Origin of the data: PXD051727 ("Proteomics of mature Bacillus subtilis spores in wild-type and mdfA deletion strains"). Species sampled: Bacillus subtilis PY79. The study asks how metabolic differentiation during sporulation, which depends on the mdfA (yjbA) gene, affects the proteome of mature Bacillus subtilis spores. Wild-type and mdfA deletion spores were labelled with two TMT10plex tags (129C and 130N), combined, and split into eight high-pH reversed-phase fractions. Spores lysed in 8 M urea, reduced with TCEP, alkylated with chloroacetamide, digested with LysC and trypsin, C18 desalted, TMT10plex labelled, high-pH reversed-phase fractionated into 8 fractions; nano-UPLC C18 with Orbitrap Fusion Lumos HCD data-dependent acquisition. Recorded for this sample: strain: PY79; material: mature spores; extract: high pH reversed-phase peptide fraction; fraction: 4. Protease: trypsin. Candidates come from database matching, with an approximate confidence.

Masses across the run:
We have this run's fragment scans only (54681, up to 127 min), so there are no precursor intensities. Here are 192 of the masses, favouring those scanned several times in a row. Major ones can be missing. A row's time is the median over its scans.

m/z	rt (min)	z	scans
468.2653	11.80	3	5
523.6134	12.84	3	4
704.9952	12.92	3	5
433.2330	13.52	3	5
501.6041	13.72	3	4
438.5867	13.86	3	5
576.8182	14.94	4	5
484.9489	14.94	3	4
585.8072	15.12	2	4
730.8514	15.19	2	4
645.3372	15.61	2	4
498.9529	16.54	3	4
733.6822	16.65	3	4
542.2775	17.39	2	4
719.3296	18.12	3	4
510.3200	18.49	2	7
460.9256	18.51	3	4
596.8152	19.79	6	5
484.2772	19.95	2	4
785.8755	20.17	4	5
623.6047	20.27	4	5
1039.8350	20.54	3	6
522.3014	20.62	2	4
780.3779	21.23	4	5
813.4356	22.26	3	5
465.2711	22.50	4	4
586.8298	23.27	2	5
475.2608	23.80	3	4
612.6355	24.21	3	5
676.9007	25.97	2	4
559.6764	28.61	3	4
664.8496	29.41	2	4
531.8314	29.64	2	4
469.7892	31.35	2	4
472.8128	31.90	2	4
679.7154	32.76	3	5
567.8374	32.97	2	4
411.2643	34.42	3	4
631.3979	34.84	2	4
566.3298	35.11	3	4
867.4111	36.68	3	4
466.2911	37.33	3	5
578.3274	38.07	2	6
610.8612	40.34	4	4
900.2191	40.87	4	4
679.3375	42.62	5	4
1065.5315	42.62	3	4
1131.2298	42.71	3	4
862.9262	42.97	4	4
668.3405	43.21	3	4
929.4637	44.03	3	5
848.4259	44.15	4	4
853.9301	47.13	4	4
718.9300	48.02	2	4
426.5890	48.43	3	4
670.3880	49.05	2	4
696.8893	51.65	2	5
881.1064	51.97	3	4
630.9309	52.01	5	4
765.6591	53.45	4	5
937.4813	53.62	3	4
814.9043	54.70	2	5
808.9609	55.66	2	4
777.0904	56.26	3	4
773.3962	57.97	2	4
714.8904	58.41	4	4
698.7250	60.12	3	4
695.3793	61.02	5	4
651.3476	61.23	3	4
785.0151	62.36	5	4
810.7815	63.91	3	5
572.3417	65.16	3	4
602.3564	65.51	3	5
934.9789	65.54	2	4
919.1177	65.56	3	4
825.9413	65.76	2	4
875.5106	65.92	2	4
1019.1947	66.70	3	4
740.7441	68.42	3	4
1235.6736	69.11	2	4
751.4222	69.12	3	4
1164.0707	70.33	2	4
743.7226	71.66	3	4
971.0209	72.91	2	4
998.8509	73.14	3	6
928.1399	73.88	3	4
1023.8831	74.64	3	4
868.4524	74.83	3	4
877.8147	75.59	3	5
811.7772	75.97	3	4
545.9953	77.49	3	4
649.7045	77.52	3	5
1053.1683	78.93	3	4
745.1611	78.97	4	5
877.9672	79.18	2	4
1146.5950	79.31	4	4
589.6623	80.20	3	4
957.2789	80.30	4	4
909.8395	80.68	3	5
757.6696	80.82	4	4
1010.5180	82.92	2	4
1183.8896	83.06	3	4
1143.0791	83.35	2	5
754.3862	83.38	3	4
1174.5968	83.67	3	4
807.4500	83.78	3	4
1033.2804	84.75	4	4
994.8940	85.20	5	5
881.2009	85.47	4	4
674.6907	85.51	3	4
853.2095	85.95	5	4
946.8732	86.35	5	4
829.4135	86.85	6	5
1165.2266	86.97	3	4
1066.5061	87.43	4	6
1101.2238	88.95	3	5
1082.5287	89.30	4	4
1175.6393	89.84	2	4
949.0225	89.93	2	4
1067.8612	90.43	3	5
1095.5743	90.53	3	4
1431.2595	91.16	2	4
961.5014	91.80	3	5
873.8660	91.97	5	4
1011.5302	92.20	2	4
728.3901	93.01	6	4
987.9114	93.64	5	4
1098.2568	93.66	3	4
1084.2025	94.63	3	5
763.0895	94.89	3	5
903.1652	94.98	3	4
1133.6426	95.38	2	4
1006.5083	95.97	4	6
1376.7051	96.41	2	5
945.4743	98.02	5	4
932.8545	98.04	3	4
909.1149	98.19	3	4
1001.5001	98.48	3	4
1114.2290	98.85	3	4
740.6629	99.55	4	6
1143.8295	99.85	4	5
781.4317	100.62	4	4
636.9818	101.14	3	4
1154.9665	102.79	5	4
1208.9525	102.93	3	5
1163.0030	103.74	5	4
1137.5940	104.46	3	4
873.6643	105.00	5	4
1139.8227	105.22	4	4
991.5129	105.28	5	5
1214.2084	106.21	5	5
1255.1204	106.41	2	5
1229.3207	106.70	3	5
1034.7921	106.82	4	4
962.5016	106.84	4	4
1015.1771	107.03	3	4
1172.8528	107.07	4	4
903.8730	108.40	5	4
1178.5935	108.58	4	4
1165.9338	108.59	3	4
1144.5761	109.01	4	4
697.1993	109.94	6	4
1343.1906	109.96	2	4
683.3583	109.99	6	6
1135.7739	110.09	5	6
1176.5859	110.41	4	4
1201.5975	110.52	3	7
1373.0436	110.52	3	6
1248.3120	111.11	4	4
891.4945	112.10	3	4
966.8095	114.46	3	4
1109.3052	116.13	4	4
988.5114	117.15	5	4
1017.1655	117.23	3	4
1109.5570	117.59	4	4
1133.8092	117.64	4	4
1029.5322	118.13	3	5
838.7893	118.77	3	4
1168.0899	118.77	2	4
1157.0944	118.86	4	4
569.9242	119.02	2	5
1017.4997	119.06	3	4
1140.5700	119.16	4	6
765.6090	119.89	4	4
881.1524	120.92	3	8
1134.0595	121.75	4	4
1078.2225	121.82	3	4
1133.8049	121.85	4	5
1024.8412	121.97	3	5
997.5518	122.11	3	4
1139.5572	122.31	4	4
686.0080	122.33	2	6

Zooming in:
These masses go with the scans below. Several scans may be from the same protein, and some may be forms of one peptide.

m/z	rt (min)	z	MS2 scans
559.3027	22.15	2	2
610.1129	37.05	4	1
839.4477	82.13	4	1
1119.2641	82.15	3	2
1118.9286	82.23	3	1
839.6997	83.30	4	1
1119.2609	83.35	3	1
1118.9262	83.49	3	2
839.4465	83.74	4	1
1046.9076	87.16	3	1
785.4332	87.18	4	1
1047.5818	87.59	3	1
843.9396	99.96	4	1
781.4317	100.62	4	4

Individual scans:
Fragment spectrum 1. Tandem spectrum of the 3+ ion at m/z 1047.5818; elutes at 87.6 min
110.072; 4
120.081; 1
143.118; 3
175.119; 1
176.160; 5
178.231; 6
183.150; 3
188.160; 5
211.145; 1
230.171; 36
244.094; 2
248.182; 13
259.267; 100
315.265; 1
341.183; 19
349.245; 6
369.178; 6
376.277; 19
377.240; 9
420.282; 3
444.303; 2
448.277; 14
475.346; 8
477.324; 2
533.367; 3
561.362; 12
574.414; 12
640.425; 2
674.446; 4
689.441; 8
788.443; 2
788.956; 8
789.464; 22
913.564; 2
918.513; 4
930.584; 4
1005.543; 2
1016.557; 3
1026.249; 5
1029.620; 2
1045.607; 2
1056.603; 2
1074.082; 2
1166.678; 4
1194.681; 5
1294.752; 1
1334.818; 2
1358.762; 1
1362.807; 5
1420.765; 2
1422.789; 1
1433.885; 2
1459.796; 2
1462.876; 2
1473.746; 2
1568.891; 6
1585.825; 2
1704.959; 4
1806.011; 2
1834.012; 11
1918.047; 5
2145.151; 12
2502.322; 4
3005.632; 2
Top candidate: [+229.1629]-FALIDESK[+229.1629]VDQEM[+15.9949]LDQIDVVK[+229.1629] at M+2
Match probability: 99%
Source protein: PTS system trehalose-specific EIIBC component (treP, P39794)
Assignments: 376.277 = y(1)+ +K[+229.1629]; 475.346 = y(2)+ +V; 574.414 = y(3)+ +V; 689.441 = y(4)+ +D; 930.584 = y(6)+ +QI; 1045.607 = y(7)+ +D; 377.240 = b(1)+ +[+229.1629]-F; 448.277 = b(2)+ +A; 561.362 = b(3)+ +L; 674.446 = b(4)+ +I; 918.513 = b(6)+ +DE; 1005.543 = b(7)+ +S; 1362.807 = b(8)+ +K[+229.1629]; 788.956 = b(10)++ +VD; 1704.959 = b(11)+ +Q; 1834.012 = b(12)+ +E; 913.564 = y(6)-NH3+; 2145.151 = b(15)-CH4SO+; 349.245 = a(1)+; 420.282 = a(2)+; 533.367 = a(3)+; 1334.818 = a(8)+; 1806.011 = a(12)+; 120.081 = immonium F; 230.171 = cleaved tag; 789.464 = b(10)++ 13C

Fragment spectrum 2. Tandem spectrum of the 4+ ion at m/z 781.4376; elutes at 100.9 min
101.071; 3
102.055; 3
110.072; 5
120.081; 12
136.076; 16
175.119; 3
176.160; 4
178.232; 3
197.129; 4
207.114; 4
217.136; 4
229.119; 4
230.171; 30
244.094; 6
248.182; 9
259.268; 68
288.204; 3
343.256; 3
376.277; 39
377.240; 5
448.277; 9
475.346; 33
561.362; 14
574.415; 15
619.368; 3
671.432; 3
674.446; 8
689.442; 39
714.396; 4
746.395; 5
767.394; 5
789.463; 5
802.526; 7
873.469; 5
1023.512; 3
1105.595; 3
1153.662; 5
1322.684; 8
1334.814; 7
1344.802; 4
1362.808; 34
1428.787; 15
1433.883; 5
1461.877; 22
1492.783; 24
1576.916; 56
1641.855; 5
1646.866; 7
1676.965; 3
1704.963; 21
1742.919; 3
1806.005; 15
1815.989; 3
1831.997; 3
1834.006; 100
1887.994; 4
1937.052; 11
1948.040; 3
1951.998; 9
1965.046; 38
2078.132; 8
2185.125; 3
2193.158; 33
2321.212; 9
Top candidate: [+229.1629]-FALIDESK[+229.1629]VDQEMLDQIDVVK[+229.1629]
Match probability: 99%
Source protein: PTS system trehalose-specific EIIBC component (treP, P39794)
Assignments: 376.277 = y(1)+ +K[+229.1629]; 475.346 = y(2)+ +V; 574.415 = y(3)+ +V; 689.442 = y(4)+ +D; 802.526 = y(5)+ +I; 377.240 = b(1)+ +[+229.1629]-F; 448.277 = b(2)+ +A; 561.362 = b(3)+ +L; 674.446 = b(4)+ +I; 1362.808 = b(8)+; 1461.877 = b(9)+ +V; 1576.916 = b(10)+ +D; 1704.963 = b(11)+ +Q; 1834.006 = b(12)+ +E; 1965.046 = b(13)+ +M; 2078.132 = b(14)+ +L; 2193.158 = b(15)+ +D; 2321.212 = b(16)+ +Q; 671.432 = y(4)-H2O+; 1742.919 = y(13)-H2O+; 1344.802 = b(8)-H2O+; 1815.989 = b(12)-H2O+; 1334.814 = a(8)+; 1433.883 = a(9)+; 1676.965 = a(11)+; 1806.005 = a(12)+; 1937.052 = a(13)+; 229.119 = int ID; 244.094 = int DQ; 101.071 = immonium Q; 102.055 = immonium E; 120.081 = immonium F; 230.171 = cleaved tag

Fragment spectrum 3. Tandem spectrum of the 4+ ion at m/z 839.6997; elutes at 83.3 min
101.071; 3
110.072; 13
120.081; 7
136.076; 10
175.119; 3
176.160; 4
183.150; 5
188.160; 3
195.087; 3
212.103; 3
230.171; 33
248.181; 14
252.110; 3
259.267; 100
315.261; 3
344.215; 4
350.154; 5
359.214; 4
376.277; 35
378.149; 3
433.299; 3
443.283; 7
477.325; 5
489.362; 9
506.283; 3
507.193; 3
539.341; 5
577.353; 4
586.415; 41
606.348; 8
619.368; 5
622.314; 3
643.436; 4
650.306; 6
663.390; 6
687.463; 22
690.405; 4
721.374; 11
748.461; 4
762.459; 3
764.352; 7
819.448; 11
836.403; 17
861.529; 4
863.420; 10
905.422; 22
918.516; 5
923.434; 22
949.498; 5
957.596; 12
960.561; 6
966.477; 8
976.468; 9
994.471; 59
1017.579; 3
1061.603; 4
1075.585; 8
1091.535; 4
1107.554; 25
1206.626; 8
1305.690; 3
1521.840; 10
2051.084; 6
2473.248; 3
Top candidate: [+229.1629]-NVYDDSAIVVPAGTWHNVIN[+0.9840]TGN[+0.9840]TPLK[+229.1629]
Match probability: 70%
Also possible: [+229.1629]-NVYDDSAIVVPAGTWHN[+0.9840]VINTGN[+0.9840]TPLK[+229.1629] 15%; [+229.1629]-NVYDDSAIVVPAGTWHNVINTGN[+0.9840]TPLK[+229.1629] at M+1 10%
Source protein: Uncharacterized protein YrkC (yrkC, P54430)
Assignments (best match): 376.277 = y(1)+ +K[+229.1629]; 489.362 = y(2)+ +L; 586.415 = y(3)+ +P; 687.463 = y(4)+ +T; 960.561 = y(7)+ +TGN[+0.9840]; 1075.585 = y(8)+ +N[+0.9840]; 2051.084 = y(17)+; 344.215 = b(1)+ +[+229.1629]-N; 443.283 = b(2)+ +V; 606.348 = b(3)+ +Y; 721.374 = b(4)+ +D; 836.403 = b(5)+ +D; 923.434 = b(6)+ +S; 994.471 = b(7)+ +A; 1107.554 = b(8)+ +I; 1206.626 = b(9)+ +V; 1305.690 = b(10)+ +V; 905.422 = b(6)-H2O+; 976.468 = b(7)-H2O+; 966.477 = a(7)+; 252.110 = int HN; 650.306 = int PAGTWH; 110.072 = immonium H; 136.076 = immonium Y; 230.171 = cleaved tag

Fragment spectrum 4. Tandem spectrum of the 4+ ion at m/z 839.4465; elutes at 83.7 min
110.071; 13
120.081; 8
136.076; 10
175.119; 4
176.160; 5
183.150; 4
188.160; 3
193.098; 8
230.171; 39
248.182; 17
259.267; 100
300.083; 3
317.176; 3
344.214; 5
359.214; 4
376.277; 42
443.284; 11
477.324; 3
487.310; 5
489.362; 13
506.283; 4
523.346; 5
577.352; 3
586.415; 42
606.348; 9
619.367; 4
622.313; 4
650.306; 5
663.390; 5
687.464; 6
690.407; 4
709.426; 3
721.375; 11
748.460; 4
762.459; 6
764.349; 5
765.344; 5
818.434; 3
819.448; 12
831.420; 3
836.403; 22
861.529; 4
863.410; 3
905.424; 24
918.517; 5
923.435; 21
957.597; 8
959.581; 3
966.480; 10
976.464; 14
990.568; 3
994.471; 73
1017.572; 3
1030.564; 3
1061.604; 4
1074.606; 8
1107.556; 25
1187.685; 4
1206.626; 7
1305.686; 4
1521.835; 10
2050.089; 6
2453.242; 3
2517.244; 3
Top candidate: [+229.1629]-NVYDDSAIVVPAGTWHNVIN[+0.9840]TGNTPLK[+229.1629]
Match probability: 95%
Source protein: Uncharacterized protein YrkC (yrkC, P54430)
Assignments: 376.277 = y(1)+ +K[+229.1629]; 489.362 = y(2)+ +L; 586.415 = y(3)+ +P; 687.464 = y(4)+ +T; 959.581 = y(7)+ +TGN; 1074.606 = y(8)+ +N[+0.9840]; 1187.685 = y(9)+ +I; 2050.089 = y(17)+; 344.214 = b(1)+ +[+229.1629]-N; 443.284 = b(2)+ +V; 606.348 = b(3)+ +Y; 721.375 = b(4)+ +D; 836.403 = b(5)+ +D; 923.435 = b(6)+ +S; 994.471 = b(7)+ +A; 1107.556 = b(8)+ +I; 1206.626 = b(9)+ +V; 1305.686 = b(10)+ +V; 905.424 = b(6)-H2O+; 976.464 = b(7)-H2O+; 966.480 = a(7)+; 650.306 = int PAGTWH; 110.071 = immonium H; 136.076 = immonium Y; 230.171 = cleaved tag

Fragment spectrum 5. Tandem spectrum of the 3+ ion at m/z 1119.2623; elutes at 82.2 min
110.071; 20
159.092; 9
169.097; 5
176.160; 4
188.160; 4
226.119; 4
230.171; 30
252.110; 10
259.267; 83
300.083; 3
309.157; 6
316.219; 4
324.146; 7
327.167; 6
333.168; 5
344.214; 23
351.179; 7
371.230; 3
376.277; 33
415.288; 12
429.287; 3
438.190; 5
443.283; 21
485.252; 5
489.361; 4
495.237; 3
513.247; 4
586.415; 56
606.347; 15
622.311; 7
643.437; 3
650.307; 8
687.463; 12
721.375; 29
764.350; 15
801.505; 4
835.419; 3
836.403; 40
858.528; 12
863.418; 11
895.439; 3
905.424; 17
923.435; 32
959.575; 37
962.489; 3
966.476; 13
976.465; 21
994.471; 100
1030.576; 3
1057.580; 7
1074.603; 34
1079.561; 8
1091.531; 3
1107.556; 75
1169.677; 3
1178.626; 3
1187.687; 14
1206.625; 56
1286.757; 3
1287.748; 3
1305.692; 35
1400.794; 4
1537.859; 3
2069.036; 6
Top candidate: [+229.1629]-NVYDDSAIVVPAGTWHNVIN[+0.9840]TGNTPLK[+229.1629] at M+1
Match probability: 90%
Source protein: Uncharacterized protein YrkC (yrkC, P54430)
Assignments: 376.277 = y(1)+ +K[+229.1629]; 489.361 = y(2)+ +L; 586.415 = y(3)+ +P; 687.463 = y(4)+ +T; 801.505 = y(5)+ +N; 858.528 = y(6)+ +G; 959.575 = y(7)+ +T; 1074.603 = y(8)+ +N[+0.9840]; 1187.687 = y(9)+ +I; 1286.757 = y(10)+ +V; 1400.794 = y(11)+ +N; 1537.859 = y(12)+ +H; 344.214 = b(1)+ +[+229.1629]-N; 443.283 = b(2)+ +V; 606.347 = b(3)+ +Y; 721.375 = b(4)+ +D; 836.403 = b(5)+ +D; 923.435 = b(6)+ +S; 994.471 = b(7)+ +A; 1107.556 = b(8)+ +I; 1206.625 = b(9)+ +V; 1305.692 = b(10)+ +V; 2069.036 = b(17)+; 1057.580 = y(8)-NH3+; 1169.677 = y(9)-H2O+; 905.424 = b(6)-H2O+; 976.465 = b(7)-H2O+; 316.219 = a(1)+; 415.288 = a(2)+; 895.439 = a(6)+; 966.476 = a(7)+; 1079.561 = a(8)+; 1178.626 = a(9)+; 169.097 = int PA; 226.119 = int PAG; 252.110 = int HN; 324.146 = int WH; 327.167 = int PAGT; 351.179 = int HNV; 371.230 = int SAIV; 438.190 = int WHN; 513.247 = int PAGTW; 650.307 = int PAGTWH; 110.071 = immonium H; 159.092 = immonium W; 230.171 = cleaved tag

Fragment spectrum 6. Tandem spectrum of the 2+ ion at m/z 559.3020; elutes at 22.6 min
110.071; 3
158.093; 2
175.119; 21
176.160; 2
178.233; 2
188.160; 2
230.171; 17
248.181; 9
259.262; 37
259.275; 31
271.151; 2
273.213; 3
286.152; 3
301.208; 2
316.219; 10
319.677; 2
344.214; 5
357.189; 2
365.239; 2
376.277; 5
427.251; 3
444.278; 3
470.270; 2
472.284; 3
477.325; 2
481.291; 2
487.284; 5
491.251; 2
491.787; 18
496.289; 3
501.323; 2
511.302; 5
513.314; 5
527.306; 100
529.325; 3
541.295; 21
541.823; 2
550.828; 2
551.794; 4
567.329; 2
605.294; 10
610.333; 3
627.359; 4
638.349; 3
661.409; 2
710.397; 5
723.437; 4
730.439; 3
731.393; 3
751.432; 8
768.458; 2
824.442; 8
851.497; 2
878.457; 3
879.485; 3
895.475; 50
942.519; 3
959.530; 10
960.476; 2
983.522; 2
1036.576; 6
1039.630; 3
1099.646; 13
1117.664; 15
Top candidate: [+229.1629]-NM[+15.9949]NPLQR
Match probability: 90%
Source protein: PTS system trehalose-specific EIIBC component (treP, P39794)
Assignments: 175.119 = y(1)+ +R; 513.314 = y(4)+ +PLQ; 627.359 = y(5)+ +N; 344.214 = b(1)+ +[+229.1629]-N; 491.251 = b(2)+ +M[+15.9949]; 605.294 = b(3)+ +N; 158.093 = y(1)-NH3+; 286.152 = y(2)-NH3+; 496.289 = y(4)-NH3+; 610.333 = y(5)-NH3+; 710.397 = y(6)-CH4SO+; 427.251 = b(2)-CH4SO+; 541.295 = b(3)-CH4SO+; 638.349 = b(4)-CH4SO+; 751.432 = b(5)-CH4SO+; 316.219 = a(1)+; 527.306 = prec-CH4SO++; 230.171 = cleaved tag

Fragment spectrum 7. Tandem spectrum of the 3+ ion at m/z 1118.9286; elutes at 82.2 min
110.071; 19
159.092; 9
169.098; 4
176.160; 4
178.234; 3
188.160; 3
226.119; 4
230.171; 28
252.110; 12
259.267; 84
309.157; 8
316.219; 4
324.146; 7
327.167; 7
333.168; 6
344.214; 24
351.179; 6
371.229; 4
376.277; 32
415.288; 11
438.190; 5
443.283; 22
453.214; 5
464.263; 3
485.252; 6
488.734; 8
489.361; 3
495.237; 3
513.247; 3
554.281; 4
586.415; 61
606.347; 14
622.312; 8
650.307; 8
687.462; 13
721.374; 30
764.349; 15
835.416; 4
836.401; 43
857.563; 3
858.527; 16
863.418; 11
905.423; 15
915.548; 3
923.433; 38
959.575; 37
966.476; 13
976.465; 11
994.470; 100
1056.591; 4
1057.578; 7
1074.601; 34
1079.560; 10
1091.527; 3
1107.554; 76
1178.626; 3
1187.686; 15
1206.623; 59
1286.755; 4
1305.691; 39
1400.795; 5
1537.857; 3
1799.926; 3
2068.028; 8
The same neutral mass as scan 4, at another charge, but 2 min earlier. Shared peaks include scan 4's b(10)+, y(1)+, y(2)+, y(3)+, y(4)+, y(7)+, y(8)+ and y(9)+.
Top candidate: [+229.1629]-NVYDDSAIVVPAGTWHNVIN[+0.9840]TGNTPLK[+229.1629]
Match probability: 99%
Source protein: Uncharacterized protein YrkC (yrkC, P54430)
Assignments: 376.277 = y(1)+ +K[+229.1629]; 489.361 = y(2)+ +L; 586.415 = y(3)+ +P; 687.462 = y(4)+ +T; 858.527 = y(6)+ +GN; 959.575 = y(7)+ +T; 1074.601 = y(8)+ +N[+0.9840]; 1187.686 = y(9)+ +I; 1286.755 = y(10)+ +V; 1400.795 = y(11)+ +N; 1537.857 = y(12)+ +H; 344.214 = b(1)+ +[+229.1629]-N; 443.283 = b(2)+ +V; 606.347 = b(3)+ +Y; 721.374 = b(4)+ +D; 836.401 = b(5)+ +D; 923.433 = b(6)+ +S; 994.470 = b(7)+ +A; 1107.554 = b(8)+ +I; 1206.623 = b(9)+ +V; 1305.691 = b(10)+ +V; 1056.591 = y(8)-H2O+; 1057.578 = y(8)-NH3+; 905.423 = b(6)-H2O+; 976.465 = b(7)-H2O+; 1799.926 = b(15)-H2O+; 316.219 = a(1)+; 415.288 = a(2)+; 966.476 = a(7)+; 1079.560 = a(8)+; 1178.626 = a(9)+; 169.098 = int PA; 226.119 = int PAG; 252.110 = int HN; 324.146 = int WH; 327.167 = int PAGT; 351.179 = int HNV; 371.229 = int SAIV; 438.190 = int WHN; 464.263 = int HNVI; 513.247 = int PAGTW; 650.307 = int PAGTWH; 110.071 = immonium H; 159.092 = immonium W; 230.171 = cleaved tag

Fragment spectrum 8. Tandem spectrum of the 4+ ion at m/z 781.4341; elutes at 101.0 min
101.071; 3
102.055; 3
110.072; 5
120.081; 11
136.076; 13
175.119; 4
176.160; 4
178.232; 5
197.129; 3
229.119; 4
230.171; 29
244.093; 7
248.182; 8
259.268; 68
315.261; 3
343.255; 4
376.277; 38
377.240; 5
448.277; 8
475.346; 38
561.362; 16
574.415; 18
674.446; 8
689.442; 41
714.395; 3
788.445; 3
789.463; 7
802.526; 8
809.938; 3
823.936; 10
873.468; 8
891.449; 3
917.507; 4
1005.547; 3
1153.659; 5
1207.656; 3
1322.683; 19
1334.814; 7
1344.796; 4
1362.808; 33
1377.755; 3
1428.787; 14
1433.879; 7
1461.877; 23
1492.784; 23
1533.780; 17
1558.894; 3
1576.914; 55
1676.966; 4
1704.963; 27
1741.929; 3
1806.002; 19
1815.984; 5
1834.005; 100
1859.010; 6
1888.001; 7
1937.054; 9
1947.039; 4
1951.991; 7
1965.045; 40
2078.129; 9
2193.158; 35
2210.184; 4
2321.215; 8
Same precursor as scan 2 and at about the same time. The peaks in common include scan 2's b(14)+, b(15)+, b(16)+, y(1)+, y(2)+, y(3)+, y(4)+ and y(5)+.
Top candidate: [+229.1629]-FALIDESK[+229.1629]VDQEMLDQIDVVK[+229.1629]
Match probability: 99%
Source protein: PTS system trehalose-specific EIIBC component (treP, P39794)
Assignments: 376.277 = y(1)+ +K[+229.1629]; 475.346 = y(2)+ +V; 574.415 = y(3)+ +V; 689.442 = y(4)+ +D; 802.526 = y(5)+ +I; 377.240 = b(1)+ +[+229.1629]-F; 448.277 = b(2)+ +A; 561.362 = b(3)+ +L; 674.446 = b(4)+ +I; 1005.547 = b(7)+ +DES; 1362.808 = b(8)+ +K[+229.1629]; 1461.877 = b(9)+ +V; 1576.914 = b(10)+ +D; 1704.963 = b(11)+ +Q; 1834.005 = b(12)+ +E; 917.507 = b(12)++; 1965.045 = b(13)+ +M; 2078.129 = b(14)+ +L; 2193.158 = b(15)+ +D; 2321.215 = b(16)+ +Q; 1344.796 = b(8)-H2O+; 1558.894 = b(10)-H2O+; 1815.984 = b(12)-H2O+; 1947.039 = b(13)-H2O+; 1334.814 = a(8)+; 1433.879 = a(9)+; 1676.966 = a(11)+; 1806.002 = a(12)+; 1937.054 = a(13)+; 229.119 = int ID; 244.093 = int DQ; 101.071 = immonium Q; 102.055 = immonium E; 120.081 = immonium F; 230.171 = cleaved tag

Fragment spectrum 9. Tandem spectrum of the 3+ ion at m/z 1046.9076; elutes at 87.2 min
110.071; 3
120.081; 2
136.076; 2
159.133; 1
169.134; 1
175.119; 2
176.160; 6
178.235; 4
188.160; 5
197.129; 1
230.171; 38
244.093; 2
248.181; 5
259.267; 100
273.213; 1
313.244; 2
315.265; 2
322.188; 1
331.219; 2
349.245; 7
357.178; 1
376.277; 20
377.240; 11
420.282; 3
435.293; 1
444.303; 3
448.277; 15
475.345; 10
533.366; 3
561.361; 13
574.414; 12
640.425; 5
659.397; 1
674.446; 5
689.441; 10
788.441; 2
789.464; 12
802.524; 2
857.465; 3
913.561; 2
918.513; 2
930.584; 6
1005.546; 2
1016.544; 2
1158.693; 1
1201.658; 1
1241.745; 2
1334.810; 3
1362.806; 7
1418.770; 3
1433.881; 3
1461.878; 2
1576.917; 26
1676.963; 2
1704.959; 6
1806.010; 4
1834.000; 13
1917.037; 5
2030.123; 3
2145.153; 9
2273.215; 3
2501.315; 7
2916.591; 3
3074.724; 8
Compared with scan 2, this peptide measures about 15.98 Da heavier. The peaks in common include scan 2's b(9)+, b(11)+, b(12)+, y(1)+, y(2)+, y(3)+, y(4)+ and y(5)+.
Top candidate: [+229.1629]-FALIDESK[+229.1629]VDQEM[+15.9949]LDQIDVVK[+229.1629]
Match probability: 99%
Source protein: PTS system trehalose-specific EIIBC component (treP, P39794)
Assignments: 376.277 = y(1)+ +K[+229.1629]; 475.345 = y(2)+ +V; 574.414 = y(3)+ +V; 689.441 = y(4)+ +D; 802.524 = y(5)+ +I; 930.584 = y(6)+ +Q; 1158.693 = y(8)+ +LD; 377.240 = b(1)+ +[+229.1629]-F; 448.277 = b(2)+ +A; 561.361 = b(3)+ +L; 674.446 = b(4)+ +I; 918.513 = b(6)+ +DE; 1005.546 = b(7)+ +S; 1362.806 = b(8)+ +K[+229.1629]; 1461.878 = b(9)+ +V; 1704.959 = b(11)+ +DQ; 1834.000 = b(12)+ +E; 913.561 = y(6)-NH3+; 1917.037 = b(13)-CH4SO+; 2030.123 = b(14)-CH4SO+; 2145.153 = b(15)-CH4SO+; 2273.215 = b(16)-CH4SO+; 2501.315 = b(18)-CH4SO+; 349.245 = a(1)+; 420.282 = a(2)+; 533.366 = a(3)+; 1334.810 = a(8)+; 1433.881 = a(9)+; 1676.963 = a(11)+; 1806.010 = a(12)+; 244.093 = int DQ; 357.178 = int LDQ; 659.397 = int SK[+229.1629]VD; 120.081 = immonium F; 230.171 = cleaved tag

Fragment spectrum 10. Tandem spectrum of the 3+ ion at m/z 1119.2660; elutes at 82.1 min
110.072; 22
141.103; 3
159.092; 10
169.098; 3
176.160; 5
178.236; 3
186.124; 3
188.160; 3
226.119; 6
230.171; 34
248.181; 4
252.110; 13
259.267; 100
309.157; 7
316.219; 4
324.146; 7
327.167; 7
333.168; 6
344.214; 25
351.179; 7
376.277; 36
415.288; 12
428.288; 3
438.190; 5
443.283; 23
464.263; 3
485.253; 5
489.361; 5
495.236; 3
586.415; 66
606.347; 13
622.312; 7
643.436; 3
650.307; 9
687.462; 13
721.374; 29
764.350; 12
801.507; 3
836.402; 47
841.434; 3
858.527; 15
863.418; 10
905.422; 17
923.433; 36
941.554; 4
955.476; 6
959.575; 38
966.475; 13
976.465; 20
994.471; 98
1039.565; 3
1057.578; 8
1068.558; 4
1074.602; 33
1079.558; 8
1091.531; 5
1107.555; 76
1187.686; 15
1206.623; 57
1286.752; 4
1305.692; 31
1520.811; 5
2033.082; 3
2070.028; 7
Top candidate: [+229.1629]-NVYDDSAIVVPAGTWHNVIN[+0.9840]TGNTPLK[+229.1629] at M+1
Match probability: 75%
Also possible: [+229.1629]-NVYDDSAIVVPAGTWHN[+0.9840]VIN[+0.9840]TGNTPLK[+229.1629] 15%
The 1 Da shift has two readings: isotope or deamidation.
Source protein: Uncharacterized protein YrkC (yrkC, P54430)
Assignments (best match): 376.277 = y(1)+ +K[+229.1629]; 489.361 = y(2)+ +L; 586.415 = y(3)+ +P; 687.462 = y(4)+ +T; 801.507 = y(5)+ +N; 858.527 = y(6)+ +G; 959.575 = y(7)+ +T; 1074.602 = y(8)+ +N[+0.9840]; 1187.686 = y(9)+ +I; 1286.752 = y(10)+ +V; 344.214 = b(1)+ +[+229.1629]-N; 443.283 = b(2)+ +V; 606.347 = b(3)+ +Y; 721.374 = b(4)+ +D; 836.402 = b(5)+ +D; 923.433 = b(6)+ +S; 994.471 = b(7)+ +A; 1107.555 = b(8)+ +I; 1206.623 = b(9)+ +V; 1305.692 = b(10)+ +V; 1057.578 = y(8)-NH3+; 2033.082 = y(17)-NH3+; 905.422 = b(6)-H2O+; 976.465 = b(7)-H2O+; 316.219 = a(1)+; 415.288 = a(2)+; 966.475 = a(7)+; 1079.558 = a(8)+; 141.103 = int PA-CO; 169.098 = int PA; 226.119 = int PAG; 252.110 = int HN; 324.146 = int WH; 327.167 = int PAGT; 351.179 = int HNV; 438.190 = int WHN; 464.263 = int HNVI; 650.307 = int PAGTWH; 110.072 = immonium H; 159.092 = immonium W; 230.171 = cleaved tag

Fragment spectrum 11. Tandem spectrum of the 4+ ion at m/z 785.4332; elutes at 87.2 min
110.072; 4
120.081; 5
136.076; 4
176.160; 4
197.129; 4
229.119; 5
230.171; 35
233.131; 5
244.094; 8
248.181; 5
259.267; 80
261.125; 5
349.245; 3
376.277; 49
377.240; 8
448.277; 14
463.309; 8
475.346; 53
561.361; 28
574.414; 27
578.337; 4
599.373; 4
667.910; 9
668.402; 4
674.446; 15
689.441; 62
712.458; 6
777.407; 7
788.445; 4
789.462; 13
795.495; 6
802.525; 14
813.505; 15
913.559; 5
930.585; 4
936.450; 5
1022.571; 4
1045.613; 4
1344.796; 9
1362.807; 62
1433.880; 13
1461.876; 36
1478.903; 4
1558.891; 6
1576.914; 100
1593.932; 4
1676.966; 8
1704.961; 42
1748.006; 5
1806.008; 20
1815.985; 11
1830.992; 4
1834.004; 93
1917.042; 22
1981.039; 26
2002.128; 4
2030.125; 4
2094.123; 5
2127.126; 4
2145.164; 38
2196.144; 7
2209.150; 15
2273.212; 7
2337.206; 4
Same neutral mass as scan 9, at another charge and at about the same time. Recurring here: scan 9's b(11)+, b(12)+, y(1)+, y(2)+, y(3)+, y(4)+, y(5)+ and y(6)+.
Top candidate: [+229.1629]-FALIDESK[+229.1629]VDQEM[+15.9949]LDQIDVVK[+229.1629]
Match probability: 99%
Source protein: PTS system trehalose-specific EIIBC component (treP, P39794)
Assignments: 376.277 = y(1)+ +K[+229.1629]; 475.346 = y(2)+ +V; 574.414 = y(3)+ +V; 689.441 = y(4)+ +D; 802.525 = y(5)+ +I; 930.585 = y(6)+ +Q; 1045.613 = y(7)+ +D; 377.240 = b(1)+ +[+229.1629]-F; 448.277 = b(2)+ +A; 561.361 = b(3)+ +L; 674.446 = b(4)+ +I; 1362.807 = b(8)+; 1461.876 = b(9)+ +V; 1576.914 = b(10)+ +D; 1704.961 = b(11)+ +Q; 1834.004 = b(12)+ +E; 1981.039 = b(13)+ +M[+15.9949]; 2094.123 = b(14)+ +L; 2209.150 = b(15)+ +D; 2337.206 = b(16)+ +Q; 913.559 = y(6)-NH3+; 1344.796 = b(8)-H2O+; 1558.891 = b(10)-H2O+; 1815.985 = b(12)-H2O+; 1917.042 = b(13)-CH4SO+; 2030.125 = b(14)-CH4SO+; 2145.164 = b(15)-CH4SO+; 2273.212 = b(16)-CH4SO+; 349.245 = a(1)+; 1433.880 = a(9)+; 1676.966 = a(11)+; 1806.008 = a(12)+; 229.119 = int ID; 233.131 = int M[+15.9949]L-CO; 244.094 = int DQ; 261.125 = int M[+15.9949]L; 120.081 = immonium F; 230.171 = cleaved tag

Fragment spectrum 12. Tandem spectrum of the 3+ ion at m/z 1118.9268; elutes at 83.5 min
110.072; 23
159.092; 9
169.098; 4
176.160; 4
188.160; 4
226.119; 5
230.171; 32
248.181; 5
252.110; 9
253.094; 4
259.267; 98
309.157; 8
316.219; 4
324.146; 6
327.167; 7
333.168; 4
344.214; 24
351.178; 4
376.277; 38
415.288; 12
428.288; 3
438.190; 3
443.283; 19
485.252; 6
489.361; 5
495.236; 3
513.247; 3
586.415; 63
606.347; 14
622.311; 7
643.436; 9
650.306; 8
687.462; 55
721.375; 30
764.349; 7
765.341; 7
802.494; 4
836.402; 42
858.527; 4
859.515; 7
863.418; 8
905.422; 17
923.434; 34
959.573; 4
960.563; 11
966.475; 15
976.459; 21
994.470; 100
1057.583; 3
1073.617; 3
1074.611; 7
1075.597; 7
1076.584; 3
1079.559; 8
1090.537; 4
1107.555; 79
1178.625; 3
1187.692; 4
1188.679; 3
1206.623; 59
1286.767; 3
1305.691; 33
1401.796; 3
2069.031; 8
The same neutral mass as scan 4, in a different charge state and at about the same time. A modification may sit on another residue here, which would move the fragments between the two sites. Shared peaks include that scan's b(9)+, b(10)+, y(1)+, y(2)+, y(3)+, y(4)+, y(8)+ and y(9)+.
Top candidate: [+229.1629]-NVYDDSAIVVPAGTWHNVINTGN[+0.9840]TPLK[+229.1629]
Match probability: 98%
Source protein: Uncharacterized protein YrkC (yrkC, P54430)
Assignments: 376.277 = y(1)+ +K[+229.1629]; 489.361 = y(2)+ +L; 586.415 = y(3)+ +P; 687.462 = y(4)+ +T; 802.494 = y(5)+ +N[+0.9840]; 859.515 = y(6)+ +G; 960.563 = y(7)+ +T; 1074.611 = y(8)+ +N; 1187.692 = y(9)+ +I; 1286.767 = y(10)+ +V; 344.214 = b(1)+ +[+229.1629]-N; 443.283 = b(2)+ +V; 606.347 = b(3)+ +Y; 721.375 = b(4)+ +D; 836.402 = b(5)+ +D; 923.434 = b(6)+ +S; 994.470 = b(7)+ +A; 1107.555 = b(8)+ +I; 1206.623 = b(9)+ +V; 1305.691 = b(10)+ +V; 2069.031 = b(17)+; 1057.583 = y(8)-NH3+; 905.422 = b(6)-H2O+; 976.459 = b(7)-H2O+; 1090.537 = b(8)-NH3+; 316.219 = a(1)+; 415.288 = a(2)+; 966.475 = a(7)+; 1079.559 = a(8)+; 1178.625 = a(9)+; 169.098 = int PA; 226.119 = int PAG; 252.110 = int HN; 324.146 = int WH; 327.167 = int PAGT; 351.178 = int HNV; 438.190 = int WHN; 513.247 = int PAGTW; 650.306 = int PAGTWH; 110.072 = immonium H; 159.092 = immonium W; 230.171 = cleaved tag

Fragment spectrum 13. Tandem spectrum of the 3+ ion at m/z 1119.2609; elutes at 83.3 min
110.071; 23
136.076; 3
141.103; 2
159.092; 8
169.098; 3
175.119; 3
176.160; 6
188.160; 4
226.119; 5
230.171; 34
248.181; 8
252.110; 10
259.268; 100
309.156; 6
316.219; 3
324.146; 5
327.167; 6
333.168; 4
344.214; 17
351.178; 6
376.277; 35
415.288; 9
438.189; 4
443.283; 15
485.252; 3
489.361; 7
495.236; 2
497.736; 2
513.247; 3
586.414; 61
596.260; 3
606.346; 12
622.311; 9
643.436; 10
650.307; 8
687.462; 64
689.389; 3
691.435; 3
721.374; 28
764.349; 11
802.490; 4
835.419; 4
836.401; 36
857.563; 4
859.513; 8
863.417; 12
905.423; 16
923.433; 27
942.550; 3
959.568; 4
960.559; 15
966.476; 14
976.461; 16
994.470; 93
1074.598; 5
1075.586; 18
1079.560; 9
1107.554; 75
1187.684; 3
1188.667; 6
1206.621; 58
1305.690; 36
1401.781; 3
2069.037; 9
Against scan 7, this peptide measures about 1.00 Da heavier. Recurring here: scan 7's b(7)+, b(8)+, b(9)+, b(10)+, y(1)+, y(2)+, y(3)+ and y(4)+. Moved by the same mass: that scan's y(6)+ to 859.513, y(7)+ to 960.559, y(8)+ to 1075.586, y(9)+ to 1188.667, y(11)+ to 1401.781.
Top candidate: [+229.1629]-NVYDDSAIVVPAGTWHNVIN[+0.9840]TGN[+0.9840]TPLK[+229.1629]
Match probability: 85%
Also possible: [+229.1629]-NVYDDSAIVVPAGTWHN[+0.9840]VINTGN[+0.9840]TPLK[+229.1629] 5%
The doubt is over which residue is modified.
Source protein: Uncharacterized protein YrkC (yrkC, P54430)
Assignments (best match): 376.277 = y(1)+ +K[+229.1629]; 489.361 = y(2)+ +L; 586.414 = y(3)+ +P; 687.462 = y(4)+ +T; 802.490 = y(5)+ +N[+0.9840]; 859.513 = y(6)+ +G; 960.559 = y(7)+ +T; 1075.586 = y(8)+ +N[+0.9840]; 1188.667 = y(9)+ +I; 1401.781 = y(11)+ +NV; 344.214 = b(1)+ +[+229.1629]-N; 443.283 = b(2)+ +V; 606.346 = b(3)+ +Y; 721.374 = b(4)+ +D; 836.401 = b(5)+ +D; 923.433 = b(6)+ +S; 994.470 = b(7)+ +A; 1107.554 = b(8)+ +I; 1206.621 = b(9)+ +V; 1305.690 = b(10)+ +V; 2069.037 = b(17)+; 942.550 = y(7)-H2O+; 905.423 = b(6)-H2O+; 976.461 = b(7)-H2O+; 316.219 = a(1)+; 415.288 = a(2)+; 966.476 = a(7)+; 1079.560 = a(8)+; 141.103 = int PA-CO; 169.098 = int PA; 226.119 = int PAG; 252.110 = int HN; 324.146 = int WH; 327.167 = int PAGT; 351.178 = int HNV; 438.189 = int WHN; 513.247 = int PAGTW; 650.307 = int PAGTWH; 110.071 = immonium H; 136.076 = immonium Y; 159.092 = immonium W; 230.171 = cleaved tag

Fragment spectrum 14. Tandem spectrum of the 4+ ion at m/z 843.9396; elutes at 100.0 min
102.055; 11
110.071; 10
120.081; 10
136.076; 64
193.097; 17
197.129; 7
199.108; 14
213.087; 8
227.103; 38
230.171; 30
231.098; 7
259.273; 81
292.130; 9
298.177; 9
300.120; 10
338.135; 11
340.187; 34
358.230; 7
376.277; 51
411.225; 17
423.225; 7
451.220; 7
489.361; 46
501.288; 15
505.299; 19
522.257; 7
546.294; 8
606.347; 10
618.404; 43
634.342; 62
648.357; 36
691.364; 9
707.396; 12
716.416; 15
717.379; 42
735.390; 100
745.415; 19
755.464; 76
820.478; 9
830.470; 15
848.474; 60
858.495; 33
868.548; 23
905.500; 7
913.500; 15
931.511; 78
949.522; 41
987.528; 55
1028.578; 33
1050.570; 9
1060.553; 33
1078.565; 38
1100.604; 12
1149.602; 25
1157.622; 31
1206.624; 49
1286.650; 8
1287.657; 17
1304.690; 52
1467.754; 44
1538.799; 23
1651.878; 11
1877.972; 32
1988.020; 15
Top candidate: unassigned

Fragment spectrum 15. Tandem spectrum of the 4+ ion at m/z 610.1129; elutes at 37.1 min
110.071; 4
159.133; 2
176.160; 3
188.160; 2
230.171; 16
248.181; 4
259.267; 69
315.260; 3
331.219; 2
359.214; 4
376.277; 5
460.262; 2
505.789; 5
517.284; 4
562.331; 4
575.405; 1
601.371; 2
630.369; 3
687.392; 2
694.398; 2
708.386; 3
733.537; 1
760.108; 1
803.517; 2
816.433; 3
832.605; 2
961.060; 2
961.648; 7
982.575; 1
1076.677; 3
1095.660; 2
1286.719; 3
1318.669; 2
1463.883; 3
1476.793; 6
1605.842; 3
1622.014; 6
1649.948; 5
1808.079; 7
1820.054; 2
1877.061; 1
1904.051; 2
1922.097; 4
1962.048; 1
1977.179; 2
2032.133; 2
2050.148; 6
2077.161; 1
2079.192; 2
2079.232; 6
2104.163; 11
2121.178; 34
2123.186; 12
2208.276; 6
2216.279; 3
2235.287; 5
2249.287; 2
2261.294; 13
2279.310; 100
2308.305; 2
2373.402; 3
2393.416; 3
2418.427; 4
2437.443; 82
Top candidate: [+229.1629]-ETGIGESTK[+229.1629]DEVK[+229.1629]K[+229.1629]
Match probability: 90%
Source protein: PTS system trehalose-specific EIIBC component (treP, P39794)
Assignments: 376.277 = y(1)+ +K[+229.1629]; 733.537 = y(2)+ +K[+229.1629]; 832.605 = y(3)+ +V; 961.648 = y(4)+ +E; 1076.677 = y(5)+ +D; 1622.014 = y(8)+ +STK[+229.1629]; 1808.079 = y(10)+ +GE; 2079.232 = y(13)+ +TGI; 359.214 = b(1)+ +[+229.1629]-E; 460.262 = b(2)+ +T; 517.284 = b(3)+ +G; 630.369 = b(4)+ +I; 687.392 = b(5)+ +G; 816.433 = b(6)+ +E; 1476.793 = b(10)+; 1605.842 = b(11)+ +E; 331.219 = a(1)+; 2437.443 = prec+; 230.171 = cleaved tag

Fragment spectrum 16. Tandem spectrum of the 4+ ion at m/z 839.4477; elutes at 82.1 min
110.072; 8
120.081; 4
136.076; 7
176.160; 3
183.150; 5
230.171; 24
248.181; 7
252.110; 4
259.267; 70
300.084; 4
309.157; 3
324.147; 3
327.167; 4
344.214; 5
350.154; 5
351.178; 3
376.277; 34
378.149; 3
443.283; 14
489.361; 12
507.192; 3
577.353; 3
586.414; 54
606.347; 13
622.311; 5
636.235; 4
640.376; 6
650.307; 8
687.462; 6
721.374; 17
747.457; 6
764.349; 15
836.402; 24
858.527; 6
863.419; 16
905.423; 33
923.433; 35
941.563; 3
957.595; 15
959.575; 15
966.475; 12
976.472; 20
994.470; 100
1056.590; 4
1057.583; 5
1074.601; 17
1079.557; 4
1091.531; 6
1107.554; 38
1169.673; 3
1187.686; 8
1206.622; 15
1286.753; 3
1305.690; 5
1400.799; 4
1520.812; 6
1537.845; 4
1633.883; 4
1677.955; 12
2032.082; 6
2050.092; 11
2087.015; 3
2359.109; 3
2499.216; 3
Same neutral mass as scan 7, in a different charge state and at about the same time. The peaks in common include that scan's y(4)+, y(6)+, y(7)+, y(8)+, y(9)+, y(10)+, y(11)+ and y(12)+.
Top candidate: [+229.1629]-NVYDDSAIVVPAGTWHNVIN[+0.9840]TGNTPLK[+229.1629]
Match probability: 99%
Source protein: Uncharacterized protein YrkC (yrkC, P54430)
Assignments: 376.277 = y(1)+ +K[+229.1629]; 489.361 = y(2)+ +L; 586.414 = y(3)+ +P; 687.462 = y(4)+ +T; 858.527 = y(6)+ +GN; 959.575 = y(7)+ +T; 1074.601 = y(8)+ +N[+0.9840]; 1187.686 = y(9)+ +I; 1286.753 = y(10)+ +V; 1400.799 = y(11)+ +N; 1537.845 = y(12)+ +H; 2050.092 = y(17)+; 344.214 = b(1)+ +[+229.1629]-N; 443.283 = b(2)+ +V; 606.347 = b(3)+ +Y; 721.374 = b(4)+ +D; 836.402 = b(5)+ +D; 923.433 = b(6)+ +S; 994.470 = b(7)+ +A; 1107.554 = b(8)+ +I; 1206.622 = b(9)+ +V; 1305.690 = b(10)+ +V; 941.563 = y(7)-H2O+; 1056.590 = y(8)-H2O+; 1057.583 = y(8)-NH3+; 1169.673 = y(9)-H2O+; 2032.082 = y(17)-H2O+; 905.423 = b(6)-H2O+; 966.475 = a(7)+; 1079.557 = a(8)+; 252.110 = int HN; 324.147 = int WH; 327.167 = int PAGT; 351.178 = int HNV; 650.307 = int PAGTWH; 110.072 = immonium H; 136.076 = immonium Y; 230.171 = cleaved tag

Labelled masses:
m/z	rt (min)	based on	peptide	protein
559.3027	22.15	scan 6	[+229.1629]-NM[+15.9949]NPLQR	treP
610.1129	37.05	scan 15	[+229.1629]-ETGIGESTK[+229.1629]DEVK[+229.1629]K[+229.1629]	treP
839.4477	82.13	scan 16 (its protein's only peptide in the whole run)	[+229.1629]-NVYDDSAIVVPAGTWHNVIN[+0.9840]TGNTPLK[+229.1629]	yrkC (rests on one peptide)
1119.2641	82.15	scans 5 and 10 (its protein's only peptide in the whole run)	[+229.1629]-NVYDDSAIVVPAGTWHNVIN[+0.9840]TGNTPLK[+229.1629] at M+1	yrkC (rests on one peptide)
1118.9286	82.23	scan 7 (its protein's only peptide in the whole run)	[+229.1629]-NVYDDSAIVVPAGTWHNVIN[+0.9840]TGNTPLK[+229.1629]	yrkC (rests on one peptide)
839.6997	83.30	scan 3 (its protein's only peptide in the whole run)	[+229.1629]-NVYDDSAIVVPAGTWHNVIN[+0.9840]TGN[+0.9840]TPLK[+229.1629] (modification uncertain)	yrkC (rests on one peptide)
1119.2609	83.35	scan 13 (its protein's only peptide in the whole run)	[+229.1629]-NVYDDSAIVVPAGTWHNVIN[+0.9840]TGN[+0.9840]TPLK[+229.1629] (site uncertain)	yrkC (rests on one peptide)
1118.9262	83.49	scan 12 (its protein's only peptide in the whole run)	[+229.1629]-NVYDDSAIVVPAGTWHNVINTGN[+0.9840]TPLK[+229.1629]	yrkC (rests on one peptide)
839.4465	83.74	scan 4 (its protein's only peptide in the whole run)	[+229.1629]-NVYDDSAIVVPAGTWHNVIN[+0.9840]TGNTPLK[+229.1629]	yrkC (rests on one peptide)
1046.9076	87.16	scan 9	[+229.1629]-FALIDESK[+229.1629]VDQEM[+15.9949]LDQIDVVK[+229.1629]	treP
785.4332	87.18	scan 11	[+229.1629]-FALIDESK[+229.1629]VDQEM[+15.9949]LDQIDVVK[+229.1629]	treP
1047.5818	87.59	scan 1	[+229.1629]-FALIDESK[+229.1629]VDQEM[+15.9949]LDQIDVVK[+229.1629] at M+2	treP
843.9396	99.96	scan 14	unassigned	-
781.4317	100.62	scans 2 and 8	[+229.1629]-FALIDESK[+229.1629]VDQEMLDQIDVVK[+229.1629]	treP

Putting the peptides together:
- Scans 1, 2, 6, 8, 9, 11 and 15: 3 peptides of PTS system trehalose-specific EIIBC component (treP, P39794). These scans cover residues 33-53, 81-94 and 99-105 of its 470 residues.